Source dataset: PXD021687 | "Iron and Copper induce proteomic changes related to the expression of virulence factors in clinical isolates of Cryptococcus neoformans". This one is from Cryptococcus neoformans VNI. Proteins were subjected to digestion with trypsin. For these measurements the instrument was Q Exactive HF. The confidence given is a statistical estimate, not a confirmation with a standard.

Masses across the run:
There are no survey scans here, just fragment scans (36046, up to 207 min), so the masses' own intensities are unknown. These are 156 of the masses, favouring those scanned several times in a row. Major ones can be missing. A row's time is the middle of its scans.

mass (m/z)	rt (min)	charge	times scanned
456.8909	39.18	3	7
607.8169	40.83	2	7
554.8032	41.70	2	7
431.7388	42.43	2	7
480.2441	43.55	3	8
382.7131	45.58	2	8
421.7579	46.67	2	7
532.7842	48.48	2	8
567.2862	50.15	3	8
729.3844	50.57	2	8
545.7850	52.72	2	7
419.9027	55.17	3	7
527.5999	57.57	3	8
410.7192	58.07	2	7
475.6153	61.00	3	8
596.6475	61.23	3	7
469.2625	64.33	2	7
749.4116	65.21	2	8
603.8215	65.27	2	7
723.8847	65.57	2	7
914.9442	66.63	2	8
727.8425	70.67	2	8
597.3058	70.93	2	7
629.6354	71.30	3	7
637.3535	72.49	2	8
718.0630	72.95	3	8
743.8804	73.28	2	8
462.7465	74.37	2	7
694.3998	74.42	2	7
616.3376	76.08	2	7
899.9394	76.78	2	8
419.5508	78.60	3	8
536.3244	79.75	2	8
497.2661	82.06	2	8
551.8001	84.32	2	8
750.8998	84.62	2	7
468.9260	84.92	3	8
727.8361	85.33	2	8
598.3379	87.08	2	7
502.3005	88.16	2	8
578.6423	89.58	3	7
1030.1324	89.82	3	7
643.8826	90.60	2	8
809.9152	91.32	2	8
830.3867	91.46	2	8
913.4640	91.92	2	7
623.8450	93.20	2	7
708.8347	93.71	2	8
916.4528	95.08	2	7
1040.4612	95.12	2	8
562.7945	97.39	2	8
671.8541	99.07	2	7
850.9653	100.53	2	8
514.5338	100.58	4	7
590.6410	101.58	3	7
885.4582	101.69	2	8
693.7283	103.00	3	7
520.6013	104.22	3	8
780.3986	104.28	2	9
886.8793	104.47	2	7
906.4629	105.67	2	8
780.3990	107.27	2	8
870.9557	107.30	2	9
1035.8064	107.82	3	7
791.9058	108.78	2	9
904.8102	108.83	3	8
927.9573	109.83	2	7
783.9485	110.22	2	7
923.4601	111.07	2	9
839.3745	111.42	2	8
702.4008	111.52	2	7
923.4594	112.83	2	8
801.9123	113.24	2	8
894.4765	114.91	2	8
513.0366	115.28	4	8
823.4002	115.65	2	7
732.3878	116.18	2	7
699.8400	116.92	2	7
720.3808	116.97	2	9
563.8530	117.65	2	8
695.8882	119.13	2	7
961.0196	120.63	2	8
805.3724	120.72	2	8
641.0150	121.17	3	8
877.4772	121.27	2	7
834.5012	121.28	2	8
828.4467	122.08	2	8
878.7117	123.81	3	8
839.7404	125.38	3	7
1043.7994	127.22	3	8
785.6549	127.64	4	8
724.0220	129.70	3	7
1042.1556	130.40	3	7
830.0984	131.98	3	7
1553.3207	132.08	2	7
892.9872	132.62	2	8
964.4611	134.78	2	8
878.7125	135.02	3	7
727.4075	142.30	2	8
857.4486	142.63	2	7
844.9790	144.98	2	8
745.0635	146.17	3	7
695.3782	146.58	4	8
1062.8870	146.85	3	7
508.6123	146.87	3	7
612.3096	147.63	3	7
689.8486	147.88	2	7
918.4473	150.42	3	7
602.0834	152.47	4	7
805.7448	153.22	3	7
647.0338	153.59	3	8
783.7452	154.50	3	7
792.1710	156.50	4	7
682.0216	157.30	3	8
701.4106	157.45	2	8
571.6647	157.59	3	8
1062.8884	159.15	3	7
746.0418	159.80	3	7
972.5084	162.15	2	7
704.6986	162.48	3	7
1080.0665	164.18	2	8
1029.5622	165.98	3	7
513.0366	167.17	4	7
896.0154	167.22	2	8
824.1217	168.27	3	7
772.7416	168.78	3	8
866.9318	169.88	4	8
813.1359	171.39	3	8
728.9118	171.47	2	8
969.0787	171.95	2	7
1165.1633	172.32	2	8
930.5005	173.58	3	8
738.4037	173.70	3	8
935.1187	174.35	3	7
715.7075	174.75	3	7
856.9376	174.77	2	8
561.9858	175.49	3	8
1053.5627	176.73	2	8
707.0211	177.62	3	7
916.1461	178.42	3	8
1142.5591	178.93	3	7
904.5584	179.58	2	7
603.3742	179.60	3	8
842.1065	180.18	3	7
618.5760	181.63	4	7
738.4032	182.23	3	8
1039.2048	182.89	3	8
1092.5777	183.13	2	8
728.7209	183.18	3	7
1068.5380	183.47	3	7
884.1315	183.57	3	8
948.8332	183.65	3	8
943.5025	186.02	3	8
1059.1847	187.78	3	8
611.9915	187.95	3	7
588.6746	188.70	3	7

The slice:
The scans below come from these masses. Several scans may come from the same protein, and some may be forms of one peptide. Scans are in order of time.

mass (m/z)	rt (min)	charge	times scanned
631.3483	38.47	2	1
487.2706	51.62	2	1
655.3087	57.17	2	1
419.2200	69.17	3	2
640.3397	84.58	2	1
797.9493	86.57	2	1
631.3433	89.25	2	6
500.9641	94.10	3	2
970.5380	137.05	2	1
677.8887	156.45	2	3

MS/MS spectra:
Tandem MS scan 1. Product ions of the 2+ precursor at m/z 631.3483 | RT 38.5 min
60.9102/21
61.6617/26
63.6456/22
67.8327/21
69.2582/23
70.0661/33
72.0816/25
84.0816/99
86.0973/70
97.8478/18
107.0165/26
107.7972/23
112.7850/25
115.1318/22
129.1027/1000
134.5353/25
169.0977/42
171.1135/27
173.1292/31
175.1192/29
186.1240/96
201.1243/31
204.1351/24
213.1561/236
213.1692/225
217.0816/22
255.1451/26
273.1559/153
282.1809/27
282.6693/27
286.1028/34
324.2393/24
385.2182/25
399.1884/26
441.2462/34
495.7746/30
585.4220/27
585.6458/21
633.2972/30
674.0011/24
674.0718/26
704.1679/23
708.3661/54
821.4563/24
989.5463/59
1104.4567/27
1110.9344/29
Peptide: unidentified

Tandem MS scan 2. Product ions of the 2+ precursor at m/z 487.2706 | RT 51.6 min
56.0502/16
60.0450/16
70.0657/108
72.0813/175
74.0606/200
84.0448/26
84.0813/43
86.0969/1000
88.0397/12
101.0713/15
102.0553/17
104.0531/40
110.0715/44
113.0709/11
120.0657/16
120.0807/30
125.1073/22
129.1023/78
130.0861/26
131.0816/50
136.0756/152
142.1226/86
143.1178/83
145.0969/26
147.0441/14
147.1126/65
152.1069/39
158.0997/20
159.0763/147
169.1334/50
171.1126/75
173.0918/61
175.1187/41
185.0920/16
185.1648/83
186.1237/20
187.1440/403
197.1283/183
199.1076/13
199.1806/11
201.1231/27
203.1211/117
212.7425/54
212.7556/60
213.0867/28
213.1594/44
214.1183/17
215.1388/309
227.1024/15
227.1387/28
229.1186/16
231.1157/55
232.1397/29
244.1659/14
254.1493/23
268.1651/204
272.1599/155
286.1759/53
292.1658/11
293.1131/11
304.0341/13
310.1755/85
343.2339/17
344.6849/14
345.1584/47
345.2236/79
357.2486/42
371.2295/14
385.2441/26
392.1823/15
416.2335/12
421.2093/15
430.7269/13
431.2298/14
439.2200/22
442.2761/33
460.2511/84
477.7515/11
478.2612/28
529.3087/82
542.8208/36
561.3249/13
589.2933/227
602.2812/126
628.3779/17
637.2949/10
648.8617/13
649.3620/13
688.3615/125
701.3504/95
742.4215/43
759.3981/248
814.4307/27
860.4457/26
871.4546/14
Peptide: LTAVEDLGR (prob. 0.99)
Source protein: Mitochondrial-processing peptidase subunit alpha (CNAG_02074, J9VVK3)
Identified fragments:
* 175.12 = y1 +R
* 232.14 = y2 +G
* 345.22 = y3 +L
* 460.25 = y4 +D
* 589.29 = y5 +E
* 688.36 = y6 +V
* 344.68 = y6^2
* 759.40 = y7 +A
* 860.45 = y8 +T
* 430.73 = y8^2
* 215.14 = b2 +LT
* 286.18 = b3 +A
* 385.24 = b4 +V
* 197.13 = b2-18
* 268.17 = b3-18
* 187.14 = a2
* 357.25 = a4
* 478.26 = parent-18^2
* 143.12 = int(AV-28)
* 145.10 = int(TA-28)
* 171.11 = int(AV)
* 173.09 = int(TA)
* 201.12 = int(VE-28)
* 229.12 = int(VE)
* 72.08 = imm V
* 74.06 = imm T
* 84.04 = imm E-18
* 86.10 = imm L/I
* 88.04 = imm D
* 102.06 = imm E
* 431.23 = y8^2 13C
Probably co-isolated: TGLVYEYK [z=2] - y1 147.11, b2 159.08, b3 272.16, y2 310.18, b4 371.23, y3 439.22, y4 602.28, y5 701.35, y6 814.43, y7 871.45

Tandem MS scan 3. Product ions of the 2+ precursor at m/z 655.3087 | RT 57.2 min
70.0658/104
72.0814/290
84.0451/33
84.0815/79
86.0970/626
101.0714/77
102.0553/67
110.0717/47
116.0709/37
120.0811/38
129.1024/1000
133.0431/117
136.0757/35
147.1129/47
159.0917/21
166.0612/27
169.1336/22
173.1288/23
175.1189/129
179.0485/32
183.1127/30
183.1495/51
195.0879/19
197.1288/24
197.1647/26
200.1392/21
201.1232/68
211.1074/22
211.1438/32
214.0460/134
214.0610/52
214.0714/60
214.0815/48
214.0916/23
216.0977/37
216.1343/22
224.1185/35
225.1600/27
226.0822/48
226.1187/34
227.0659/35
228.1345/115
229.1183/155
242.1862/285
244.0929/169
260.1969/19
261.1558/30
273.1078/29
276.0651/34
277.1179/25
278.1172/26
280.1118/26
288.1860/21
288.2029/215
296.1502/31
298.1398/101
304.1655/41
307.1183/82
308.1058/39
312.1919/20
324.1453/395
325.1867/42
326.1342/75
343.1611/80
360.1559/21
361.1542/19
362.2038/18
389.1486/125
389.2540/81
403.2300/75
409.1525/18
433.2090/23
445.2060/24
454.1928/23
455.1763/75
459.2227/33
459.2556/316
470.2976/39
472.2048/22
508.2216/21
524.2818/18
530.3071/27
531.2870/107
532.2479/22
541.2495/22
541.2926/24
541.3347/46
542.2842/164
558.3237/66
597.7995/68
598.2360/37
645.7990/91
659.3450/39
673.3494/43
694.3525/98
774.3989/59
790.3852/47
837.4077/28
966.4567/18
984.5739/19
Peptide: IDC[+57.0215]FTDVPTNK (prob. 0.99)
Source protein: Nucleolar protein 56 (CNAG_02209, J9VQB5)
Identified fragments:
* 147.11 = y1 +K
* 261.16 = y2 +N
* 362.20 = y3 +T
* 459.26 = y4 +P
* 558.32 = y5 +V
* 673.35 = y6 +D
* 774.40 = y7 +T
* 541.25 = y9^2 +C[+57.0215]F
* 229.12 = b2 +ID
* 389.15 = b3 +C[+57.0215]
* 129.10 = y1-18
* 541.29 = y5-17
* 532.25 = y9-18^2
* 211.11 = b2-18
* 201.12 = a2
* 361.15 = a3
* 409.15 = int(C[+57.0215]FT)
* 70.07 = imm P
* 72.08 = imm V
* 84.08 = imm K-17
* 86.10 = imm L/I
* 120.08 = imm F
* 133.04 = imm C(cam)
Probably co-isolated: IKFEMEQNLR [z=2] - y1 175.12, b2 242.19, y2 288.20, b3 389.25, y4 530.31, y5 659.35, y6 790.39

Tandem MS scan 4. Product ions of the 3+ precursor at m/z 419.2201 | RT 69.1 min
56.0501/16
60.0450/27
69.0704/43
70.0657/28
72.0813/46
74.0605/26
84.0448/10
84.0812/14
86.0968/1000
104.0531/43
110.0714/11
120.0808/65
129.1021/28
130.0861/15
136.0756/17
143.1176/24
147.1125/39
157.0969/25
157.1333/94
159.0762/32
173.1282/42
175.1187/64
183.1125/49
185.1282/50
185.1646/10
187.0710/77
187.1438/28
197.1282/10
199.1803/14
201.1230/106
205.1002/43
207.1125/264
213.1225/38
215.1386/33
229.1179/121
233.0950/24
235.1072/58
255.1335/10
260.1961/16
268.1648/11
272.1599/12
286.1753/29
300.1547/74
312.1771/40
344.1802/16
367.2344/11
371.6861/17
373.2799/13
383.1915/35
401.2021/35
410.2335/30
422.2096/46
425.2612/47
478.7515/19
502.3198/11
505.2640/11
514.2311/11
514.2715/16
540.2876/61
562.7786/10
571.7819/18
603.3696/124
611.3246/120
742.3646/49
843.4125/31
Peptide: IDALTMADLHR (prob. 0.99)
Source protein: Mitochondrial-processing peptidase subunit alpha (CNAG_02074, J9VVK3)
Identified fragments:
* 175.12 = y1 +R
* 312.18 = y2 +H
* 425.26 = y3 +L
* 540.29 = y4 +D
* 611.32 = y5 +A
* 742.36 = y6 +M
* 371.69 = y6^2
* 843.41 = y7 +T
* 422.21 = y7^2
* 478.75 = y8^2 +L
* 514.27 = y9^2 +A
* 571.78 = y10^2 +D
* 229.12 = b2 +ID
* 300.15 = b3 +A
* 505.26 = y9-18^2
* 562.78 = y10-18^2
* 201.12 = a2
* 272.16 = a3
* 157.13 = int(AL-28)
* 159.08 = int(DA-28)
* 185.13 = int(AL)
* 187.07 = int(DA)
* 187.14 = int(LT-28)
* 197.13 = int(LT-18)
* 205.10 = int(TM-28)
* 215.14 = int(LT)
* 233.10 = int(TM)
* 268.16 = int(ALT-18)
* 286.18 = int(ALT)
* 401.20 = int(DALT)
* 74.06 = imm T
* 86.10 = imm L/I
* 104.05 = imm M
* 110.07 = imm H

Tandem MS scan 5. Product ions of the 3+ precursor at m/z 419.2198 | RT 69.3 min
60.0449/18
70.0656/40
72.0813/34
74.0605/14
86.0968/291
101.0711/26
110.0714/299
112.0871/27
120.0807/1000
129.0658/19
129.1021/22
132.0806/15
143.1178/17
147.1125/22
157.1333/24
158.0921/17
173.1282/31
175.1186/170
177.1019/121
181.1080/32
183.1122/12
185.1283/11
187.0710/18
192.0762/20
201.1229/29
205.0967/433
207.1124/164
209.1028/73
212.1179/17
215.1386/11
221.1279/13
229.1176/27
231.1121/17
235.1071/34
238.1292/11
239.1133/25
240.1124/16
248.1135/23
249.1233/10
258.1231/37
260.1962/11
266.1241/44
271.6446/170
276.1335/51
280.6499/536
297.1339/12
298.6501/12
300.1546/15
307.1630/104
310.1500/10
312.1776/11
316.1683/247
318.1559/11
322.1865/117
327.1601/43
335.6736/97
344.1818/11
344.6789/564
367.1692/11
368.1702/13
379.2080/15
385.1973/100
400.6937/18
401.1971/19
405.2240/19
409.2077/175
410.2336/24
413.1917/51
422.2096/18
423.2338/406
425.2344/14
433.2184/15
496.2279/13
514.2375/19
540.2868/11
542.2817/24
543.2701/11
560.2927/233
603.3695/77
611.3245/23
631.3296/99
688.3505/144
Same precursor as scan 4 and at about the same time. Recurring here: that scan's b2, b3, y1, y2, y4, y5 and y7^2.
Peptide: IDALTMADLHR (prob. 0.90)
Source protein: Mitochondrial-processing peptidase subunit alpha (CNAG_02074, J9VVK3)
Identified fragments:
* 175.12 = y1 +R
* 312.18 = y2 +H
* 540.29 = y4 +DL
* 611.32 = y5 +A
* 422.21 = y7^2 +TM
* 229.12 = b2 +ID
* 300.15 = b3 +A
* 158.09 = y1-17
* 201.12 = a2
* 74.06 = imm T
* 86.10 = imm L/I
* 110.07 = imm H
* 112.09 = imm R-17

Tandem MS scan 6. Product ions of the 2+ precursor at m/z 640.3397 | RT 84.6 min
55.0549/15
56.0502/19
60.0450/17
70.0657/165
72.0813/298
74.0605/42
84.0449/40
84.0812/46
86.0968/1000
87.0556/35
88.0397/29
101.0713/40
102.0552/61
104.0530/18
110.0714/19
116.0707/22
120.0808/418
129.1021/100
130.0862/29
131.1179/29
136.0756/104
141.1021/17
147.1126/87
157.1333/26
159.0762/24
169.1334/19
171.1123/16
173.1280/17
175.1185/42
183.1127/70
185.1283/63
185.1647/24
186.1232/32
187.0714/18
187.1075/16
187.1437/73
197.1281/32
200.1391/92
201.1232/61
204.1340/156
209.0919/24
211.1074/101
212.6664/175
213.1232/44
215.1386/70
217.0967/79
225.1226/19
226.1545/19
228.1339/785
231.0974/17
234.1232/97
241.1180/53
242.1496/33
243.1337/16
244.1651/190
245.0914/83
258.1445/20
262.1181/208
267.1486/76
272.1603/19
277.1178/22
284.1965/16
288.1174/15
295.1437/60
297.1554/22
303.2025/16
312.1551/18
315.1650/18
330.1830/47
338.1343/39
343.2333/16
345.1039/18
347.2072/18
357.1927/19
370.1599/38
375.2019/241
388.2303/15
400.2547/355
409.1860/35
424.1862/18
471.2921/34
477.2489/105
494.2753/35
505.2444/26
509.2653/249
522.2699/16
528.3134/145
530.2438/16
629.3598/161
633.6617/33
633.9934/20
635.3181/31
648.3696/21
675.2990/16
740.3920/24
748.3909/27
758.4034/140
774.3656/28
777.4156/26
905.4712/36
Peptide: LNFFETGAPVGK (prob. 0.99)
Source protein: Nucleolar protein 56 (CNAG_02209, J9VQB5)
Identified fragments:
* 147.11 = y1 +K
* 204.13 = y2 +G
* 303.20 = y3 +V
* 400.25 = y4 +P
* 471.29 = y5 +A
* 528.31 = y6 +G
* 629.36 = y7 +T
* 758.40 = y8 +E
* 905.47 = y9 +F
* 228.13 = b2 +LN
* 375.20 = b3 +F
* 522.27 = b4 +F
* 129.10 = y1-18
* 130.09 = y1-17
* 186.12 = y2-18
* 187.11 = y2-17
* 740.39 = y8-18
* 211.11 = b2-17
* 357.19 = b3-18
* 505.24 = b4-17
* 200.14 = a2
* 347.21 = a3
* 494.28 = a4
* 159.08 = int(TG)
* 169.13 = int(PV-28)
* 197.13 = int(PV)
* 231.10 = int(ET)
* 234.12 = int(NF-28)
* 262.12 = int(NF)
* 267.15 = int(FF-28)
* 277.12 = int(FE)
* 288.12 = int(ETG)
* 295.14 = int(FF)
* 409.19 = int(NFF)
* 424.19 = int(FFE)
* 70.07 = imm P
* 72.08 = imm V
* 74.06 = imm T
* 84.04 = imm E-18
* 84.08 = imm K-17
* 86.10 = imm L/I
* 87.06 = imm N
* 102.06 = imm E
* 120.08 = imm F

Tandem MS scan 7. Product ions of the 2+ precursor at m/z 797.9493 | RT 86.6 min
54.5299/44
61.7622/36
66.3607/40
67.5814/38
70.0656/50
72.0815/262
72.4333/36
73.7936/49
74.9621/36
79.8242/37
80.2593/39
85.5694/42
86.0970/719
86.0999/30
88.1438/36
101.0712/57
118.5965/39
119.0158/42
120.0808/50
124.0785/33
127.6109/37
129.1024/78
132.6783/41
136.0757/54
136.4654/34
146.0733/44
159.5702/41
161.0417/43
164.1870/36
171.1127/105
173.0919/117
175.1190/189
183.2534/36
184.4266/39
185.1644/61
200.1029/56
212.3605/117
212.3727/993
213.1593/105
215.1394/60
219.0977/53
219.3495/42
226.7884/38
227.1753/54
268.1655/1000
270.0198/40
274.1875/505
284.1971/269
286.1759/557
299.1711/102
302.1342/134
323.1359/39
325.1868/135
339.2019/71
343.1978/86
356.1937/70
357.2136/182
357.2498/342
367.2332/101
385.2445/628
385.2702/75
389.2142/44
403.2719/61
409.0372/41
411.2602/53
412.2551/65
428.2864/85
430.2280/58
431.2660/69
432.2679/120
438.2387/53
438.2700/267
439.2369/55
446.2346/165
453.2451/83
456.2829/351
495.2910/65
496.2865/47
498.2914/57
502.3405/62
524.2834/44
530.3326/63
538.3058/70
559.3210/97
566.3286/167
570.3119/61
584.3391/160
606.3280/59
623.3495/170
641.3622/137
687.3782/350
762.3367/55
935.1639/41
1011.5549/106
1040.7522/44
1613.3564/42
Peptide: ATIVAQGPGLGALGDVR (prob. 0.99)
Source protein: Mitochondrial-processing peptidase subunit alpha (CNAG_02074, J9VVK3)
Identified fragments:
* 175.12 = y1 +R
* 274.19 = y2 +V
* 389.21 = y3 +D
* 446.23 = y4 +G
* 559.32 = y5 +L
* 687.38 = y7 +GA
* 1011.55 = y11
* 570.31 = y12^2 +Q
* 173.09 = b2 +AT
* 286.18 = b3 +I
* 385.24 = b4 +V
* 456.28 = b5 +A
* 584.34 = b6 +Q
* 641.36 = b7 +G
* 268.17 = b3-18
* 367.23 = b4-18
* 438.27 = b5-18
* 566.33 = b6-18
* 623.35 = b7-18
* 357.25 = a4
* 428.29 = a5
* 171.11 = int(VA)
* 185.16 = int(IV-28)
* 200.10 = int(AQ)
* 213.16 = int(IV)
* 215.14 = int(TI)
* 284.20 = int(IVA)
* 299.17 = int(VAQ)
* 325.19 = int(GPGL)
* 356.19 = int(VAQG)
* 412.26 = int(IVAQ)
* 70.07 = imm P
* 72.08 = imm V
* 86.10 = imm L/I
* 101.07 = imm Q

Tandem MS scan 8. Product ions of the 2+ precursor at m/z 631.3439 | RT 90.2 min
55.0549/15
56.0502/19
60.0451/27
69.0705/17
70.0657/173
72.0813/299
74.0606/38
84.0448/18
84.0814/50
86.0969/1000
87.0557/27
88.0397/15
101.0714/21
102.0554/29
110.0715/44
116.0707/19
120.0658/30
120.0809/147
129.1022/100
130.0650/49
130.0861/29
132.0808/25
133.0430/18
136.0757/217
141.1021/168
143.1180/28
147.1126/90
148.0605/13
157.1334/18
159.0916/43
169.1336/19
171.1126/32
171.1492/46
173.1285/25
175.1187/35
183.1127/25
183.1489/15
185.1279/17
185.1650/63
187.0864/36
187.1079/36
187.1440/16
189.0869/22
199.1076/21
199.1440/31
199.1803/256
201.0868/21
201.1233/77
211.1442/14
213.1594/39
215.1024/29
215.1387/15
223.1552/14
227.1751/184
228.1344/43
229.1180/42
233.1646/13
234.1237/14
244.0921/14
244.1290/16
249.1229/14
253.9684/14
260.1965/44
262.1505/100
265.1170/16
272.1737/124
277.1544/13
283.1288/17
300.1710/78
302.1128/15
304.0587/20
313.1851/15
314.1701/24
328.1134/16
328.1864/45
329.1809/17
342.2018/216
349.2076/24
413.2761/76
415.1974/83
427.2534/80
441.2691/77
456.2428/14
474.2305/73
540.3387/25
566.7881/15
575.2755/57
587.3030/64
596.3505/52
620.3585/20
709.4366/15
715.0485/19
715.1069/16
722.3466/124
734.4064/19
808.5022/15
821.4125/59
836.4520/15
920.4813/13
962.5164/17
Peptide: ILDVVFTPDSR (prob. 0.99)
Source protein: U3 small nucleolar RNA-associated protein 21 (CNAG_07439, J9VTF0)
Identified fragments:
* 175.12 = y1 +R
* 262.15 = y2 +S
* 474.23 = y4 +PD
* 575.28 = y5 +T
* 722.35 = y6 +F
* 821.41 = y7 +V
* 920.48 = y8 +V
* 227.18 = b2 +IL
* 342.20 = b3 +D
* 441.27 = b4 +V
* 540.34 = b5 +V
* 199.18 = a2
* 413.28 = a4
* 171.11 = int(TP-28)
* 171.15 = int(VV-28)
* 187.11 = int(DV-28)
* 199.11 = int(TP)
* 199.14 = int(VV)
* 201.12 = int(LD-28)
* 215.10 = int(DV)
* 229.12 = int(LD)
* 249.12 = int(FT)
* 314.17 = int(DVV)
* 328.19 = int(LDV)
* 427.25 = int(LDVV)
* 60.05 = imm S
* 70.07 = imm P
* 72.08 = imm V
* 74.06 = imm T
* 86.10 = imm L/I
* 88.04 = imm D
* 120.08 = imm F
Probably co-isolated: LWDLNTGLTTK [z=2] - y1 147.11, b2 300.17, y3 349.21, b3 415.20, y6 620.36, y7 734.41, y9 962.52

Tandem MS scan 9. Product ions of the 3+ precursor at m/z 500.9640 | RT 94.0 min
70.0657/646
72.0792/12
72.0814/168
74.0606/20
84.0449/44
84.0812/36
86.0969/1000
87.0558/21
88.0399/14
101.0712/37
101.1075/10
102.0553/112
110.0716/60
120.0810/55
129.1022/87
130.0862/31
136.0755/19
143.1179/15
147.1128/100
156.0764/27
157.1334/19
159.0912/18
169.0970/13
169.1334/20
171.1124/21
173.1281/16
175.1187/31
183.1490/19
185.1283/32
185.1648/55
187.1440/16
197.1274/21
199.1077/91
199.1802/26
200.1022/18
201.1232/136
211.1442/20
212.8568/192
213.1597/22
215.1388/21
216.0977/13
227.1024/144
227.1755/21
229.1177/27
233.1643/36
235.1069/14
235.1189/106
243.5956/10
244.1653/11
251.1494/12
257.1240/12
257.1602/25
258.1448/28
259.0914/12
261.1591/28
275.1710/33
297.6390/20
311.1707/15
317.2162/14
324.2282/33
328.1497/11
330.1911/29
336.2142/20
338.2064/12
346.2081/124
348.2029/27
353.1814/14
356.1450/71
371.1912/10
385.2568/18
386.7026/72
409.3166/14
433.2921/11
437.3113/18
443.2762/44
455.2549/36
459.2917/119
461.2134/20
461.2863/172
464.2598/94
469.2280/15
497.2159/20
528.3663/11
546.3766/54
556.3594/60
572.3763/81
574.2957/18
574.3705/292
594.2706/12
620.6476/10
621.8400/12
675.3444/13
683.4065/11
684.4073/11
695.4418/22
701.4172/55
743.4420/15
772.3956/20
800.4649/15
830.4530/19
Peptide: HPLLLPEELLAQK (prob. 0.99)
Source protein: Mitochondrial-processing peptidase subunit alpha (CNAG_02074, J9VVK3)
Identified fragments:
* 147.11 = y1 +K
* 74.06 = y1^2
* 275.17 = y2 +Q
* 346.21 = y3 +A
* 459.29 = y4 +L
* 572.38 = y5 +L
* 701.42 = y6 +E
* 830.45 = y7 +E
* 464.26 = y8^2 +P
* 235.12 = b2 +HP
* 348.20 = b3 +L
* 461.29 = b4 +L
* 574.37 = b5 +L
* 336.21 = b6^2 +P
* 800.46 = b7 +E
* 129.10 = y1-18
* 130.09 = y1-17
* 257.16 = y2-18
* 258.14 = y2-17
* 683.41 = y6-18
* 455.25 = y8-18^2
* 330.19 = b3-18
* 443.28 = b4-18
* 556.36 = b5-18
* 433.29 = a4
* 546.38 = a5
* 157.13 = int(LA-28)
* 183.15 = int(PL-28)
* 185.13 = int(LA)
* 199.11 = int(PE-28)
* 199.18 = int(LL-28)
* 200.10 = int(AQ)
* 211.14 = int(PL)
* 227.10 = int(PE)
* 227.18 = int(LL)
* 259.09 = int(EE)
* 324.23 = int(PLL)
* 356.15 = int(PEE)
* 437.31 = int(PLLL)
* 469.23 = int(LPEE)
* 70.07 = imm P
* 84.04 = imm E-18
* 84.08 = imm K-17
* 86.10 = imm L/I
* 101.07 = imm Q
* 101.11 = imm K
* 102.06 = imm E
* 110.07 = imm H

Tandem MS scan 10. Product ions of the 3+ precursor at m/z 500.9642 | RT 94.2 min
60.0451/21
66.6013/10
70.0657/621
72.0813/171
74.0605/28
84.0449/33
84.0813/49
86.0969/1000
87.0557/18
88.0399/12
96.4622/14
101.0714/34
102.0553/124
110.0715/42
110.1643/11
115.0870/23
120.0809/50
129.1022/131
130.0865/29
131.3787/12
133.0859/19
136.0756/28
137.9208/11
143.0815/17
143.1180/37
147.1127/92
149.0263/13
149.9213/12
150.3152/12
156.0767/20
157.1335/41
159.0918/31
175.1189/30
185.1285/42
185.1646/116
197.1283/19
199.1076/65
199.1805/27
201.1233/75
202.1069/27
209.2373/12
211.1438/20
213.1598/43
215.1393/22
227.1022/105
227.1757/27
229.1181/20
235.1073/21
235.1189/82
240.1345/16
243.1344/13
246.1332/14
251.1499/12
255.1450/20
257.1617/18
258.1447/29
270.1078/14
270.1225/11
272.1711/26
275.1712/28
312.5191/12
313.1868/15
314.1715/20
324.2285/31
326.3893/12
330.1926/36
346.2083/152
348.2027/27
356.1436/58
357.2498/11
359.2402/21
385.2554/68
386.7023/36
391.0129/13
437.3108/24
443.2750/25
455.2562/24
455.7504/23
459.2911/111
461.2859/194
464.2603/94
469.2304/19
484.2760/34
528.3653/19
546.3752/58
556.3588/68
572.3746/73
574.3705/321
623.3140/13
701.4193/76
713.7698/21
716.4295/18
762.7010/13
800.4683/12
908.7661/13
Same precursor as scan 9 and at about the same time. Recurring here: that scan's y1, y1^2, y2, y3, y4, y5, y6 and y8^2.
Peptide: HPLLLPEELLAQK (prob. 0.99)
Source protein: Mitochondrial-processing peptidase subunit alpha (CNAG_02074, J9VVK3)
Identified fragments:
* 147.11 = y1 +K
* 74.06 = y1^2
* 275.17 = y2 +Q
* 346.21 = y3 +A
* 459.29 = y4 +L
* 572.37 = y5 +L
* 701.42 = y6 +E
* 464.26 = y8^2 +PE
* 235.12 = b2 +HP
* 348.20 = b3 +L
* 461.29 = b4 +L
* 574.37 = b5 +L
* 800.47 = b7 +PE
* 129.10 = y1-18
* 130.09 = y1-17
* 257.16 = y2-18
* 258.14 = y2-17
* 455.26 = y8-18^2
* 455.75 = y8-17^2
* 330.19 = b3-18
* 443.28 = b4-18
* 556.36 = b5-18
* 546.38 = a5
* 157.13 = int(LA-28)
* 185.13 = int(LA)
* 199.11 = int(PE-28)
* 199.18 = int(LL-28)
* 211.14 = int(PL)
* 215.14 = int(EL-28)
* 227.10 = int(PE)
* 227.18 = int(LL)
* 243.13 = int(EL)
* 313.19 = int(LAQ)
* 324.23 = int(PLL)
* 356.14 = int(PEE)
* 437.31 = int(PLLL)
* 469.23 = int(LPEE)
* 70.07 = imm P
* 84.04 = imm E-18
* 84.08 = imm K-17
* 86.10 = imm L/I
* 101.07 = imm Q
* 102.06 = imm E
* 110.07 = imm H

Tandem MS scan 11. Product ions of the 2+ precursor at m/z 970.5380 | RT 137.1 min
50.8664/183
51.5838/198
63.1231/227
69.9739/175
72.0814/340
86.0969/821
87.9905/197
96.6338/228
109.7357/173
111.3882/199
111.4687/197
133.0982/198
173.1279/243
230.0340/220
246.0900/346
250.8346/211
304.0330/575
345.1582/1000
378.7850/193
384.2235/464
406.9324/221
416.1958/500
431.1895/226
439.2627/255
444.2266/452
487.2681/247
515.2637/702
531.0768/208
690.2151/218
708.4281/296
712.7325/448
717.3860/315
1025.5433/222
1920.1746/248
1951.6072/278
Peptide: MNVVAPNLSALIGETIAAR (prob. 0.90)
Source protein: Nucleolar protein 56 (CNAG_02209, J9VQB5)
Identified fragments:
* 717.39 = y7
* 246.09 = b2 +MN
* 345.16 = b3 +V
* 444.23 = b4 +V
* 515.26 = b5 +A
* 487.27 = a5
* 384.22 = int(NVVA)
* 72.08 = imm V
* 86.10 = imm L/I

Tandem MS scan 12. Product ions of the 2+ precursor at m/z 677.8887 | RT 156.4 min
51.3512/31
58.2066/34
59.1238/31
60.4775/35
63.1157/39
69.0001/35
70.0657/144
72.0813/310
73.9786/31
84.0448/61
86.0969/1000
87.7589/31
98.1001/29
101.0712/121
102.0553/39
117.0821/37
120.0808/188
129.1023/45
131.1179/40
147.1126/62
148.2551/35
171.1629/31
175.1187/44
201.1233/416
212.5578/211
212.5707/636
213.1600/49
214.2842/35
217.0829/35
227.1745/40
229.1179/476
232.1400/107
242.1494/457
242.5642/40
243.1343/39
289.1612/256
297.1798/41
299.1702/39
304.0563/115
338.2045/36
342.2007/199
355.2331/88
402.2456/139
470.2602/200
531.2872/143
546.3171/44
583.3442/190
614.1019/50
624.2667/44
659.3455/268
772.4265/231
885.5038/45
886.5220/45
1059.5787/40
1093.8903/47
Peptide: DILQLIQELGGR (prob. 0.99)
Source protein: Histidinol-phosphatase (CNAG_02861, J9VQ52)
Identified fragments:
* 175.12 = y1 +R
* 232.14 = y2 +G
* 289.16 = y3 +G
* 402.25 = y4 +L
* 531.29 = y5 +E
* 659.35 = y6 +Q
* 772.43 = y7 +I
* 229.12 = b2 +DI
* 342.20 = b3 +L
* 470.26 = b4 +Q
* 583.34 = b5 +L
* 201.12 = a2
* 227.17 = int(IL)
* 242.15 = int(LQ)
* 243.13 = int(EL)
* 355.23 = int(ILQ)
* 84.04 = imm E-18
* 86.10 = imm L/I
* 101.07 = imm Q
* 102.06 = imm E

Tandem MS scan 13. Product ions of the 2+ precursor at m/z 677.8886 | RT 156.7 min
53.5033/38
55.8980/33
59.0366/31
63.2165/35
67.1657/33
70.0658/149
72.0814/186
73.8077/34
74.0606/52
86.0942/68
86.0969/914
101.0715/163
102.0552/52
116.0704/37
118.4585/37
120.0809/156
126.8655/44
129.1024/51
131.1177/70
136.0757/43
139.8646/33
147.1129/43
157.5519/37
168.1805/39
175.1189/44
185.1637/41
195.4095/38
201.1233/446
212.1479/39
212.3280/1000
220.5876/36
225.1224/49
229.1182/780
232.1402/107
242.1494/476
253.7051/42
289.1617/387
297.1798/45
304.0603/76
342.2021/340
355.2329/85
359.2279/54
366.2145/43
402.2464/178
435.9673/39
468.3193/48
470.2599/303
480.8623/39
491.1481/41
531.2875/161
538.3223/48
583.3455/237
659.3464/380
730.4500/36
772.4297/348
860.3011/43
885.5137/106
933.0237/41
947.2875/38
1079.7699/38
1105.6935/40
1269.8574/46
Same precursor as scan 12 and at about the same time. The peaks in common include that scan's b5, y1, y2, y3, y4, y5, y6 and y7.
Peptide: DILQLIQELGGR (prob. 0.99)
Source protein: Histidinol-phosphatase (CNAG_02861, J9VQ52)
Identified fragments:
* 175.12 = y1 +R
* 232.14 = y2 +G
* 289.16 = y3 +G
* 402.25 = y4 +L
* 531.29 = y5 +E
* 659.35 = y6 +Q
* 772.43 = y7 +I
* 885.51 = y8 +L
* 229.12 = b2 +DI
* 342.20 = b3 +L
* 470.26 = b4 +Q
* 583.35 = b5 +L
* 201.12 = a2
* 242.15 = int(LQ)
* 355.23 = int(ILQ)
* 468.32 = int(ILQL)
* 86.10 = imm L/I
* 101.07 = imm Q
* 102.06 = imm E

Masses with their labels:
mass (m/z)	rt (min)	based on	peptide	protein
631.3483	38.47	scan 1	unassigned	-
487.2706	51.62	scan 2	LTAVEDLGR	Mitochondrial-processing peptidase subunit alpha (J9VVK3)
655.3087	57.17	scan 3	IDC[+57.0215]FTDVPTNK	Nucleolar protein 56 (J9VQB5)
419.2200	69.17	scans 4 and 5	IDALTMADLHR	Mitochondrial-processing peptidase subunit alpha (J9VVK3)
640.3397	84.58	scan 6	LNFFETGAPVGK	Nucleolar protein 56 (J9VQB5)
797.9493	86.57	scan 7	ATIVAQGPGLGALGDVR	Mitochondrial-processing peptidase subunit alpha (J9VVK3)
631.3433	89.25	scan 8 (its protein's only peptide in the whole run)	ILDVVFTPDSR	U3 small nucleolar RNA-associated protein 21 (J9VTF0) (rests on one peptide)
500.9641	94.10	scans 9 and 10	HPLLLPEELLAQK	Mitochondrial-processing peptidase subunit alpha (J9VVK3)
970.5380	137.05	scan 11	MNVVAPNLSALIGETIAAR	Nucleolar protein 56 (J9VQB5)
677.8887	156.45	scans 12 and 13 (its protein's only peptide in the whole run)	DILQLIQELGGR	Histidinol-phosphatase (J9VQ52) (rests on one peptide)

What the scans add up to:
- Scans 2, 4, 5, 7, 9 and 10: 4 peptides of Mitochondrial-processing peptidase subunit alpha (CNAG_02074, J9VVK3). These scans cover residues 147-159, 438-446, 464-474 and 499-515 of its 526 residues.
- Scans 3, 6 and 11: 3 peptides of Nucleolar protein 56 (CNAG_02209, J9VQB5). These scans cover residues 301-319, 394-404 and 417-428 of its 570 residues.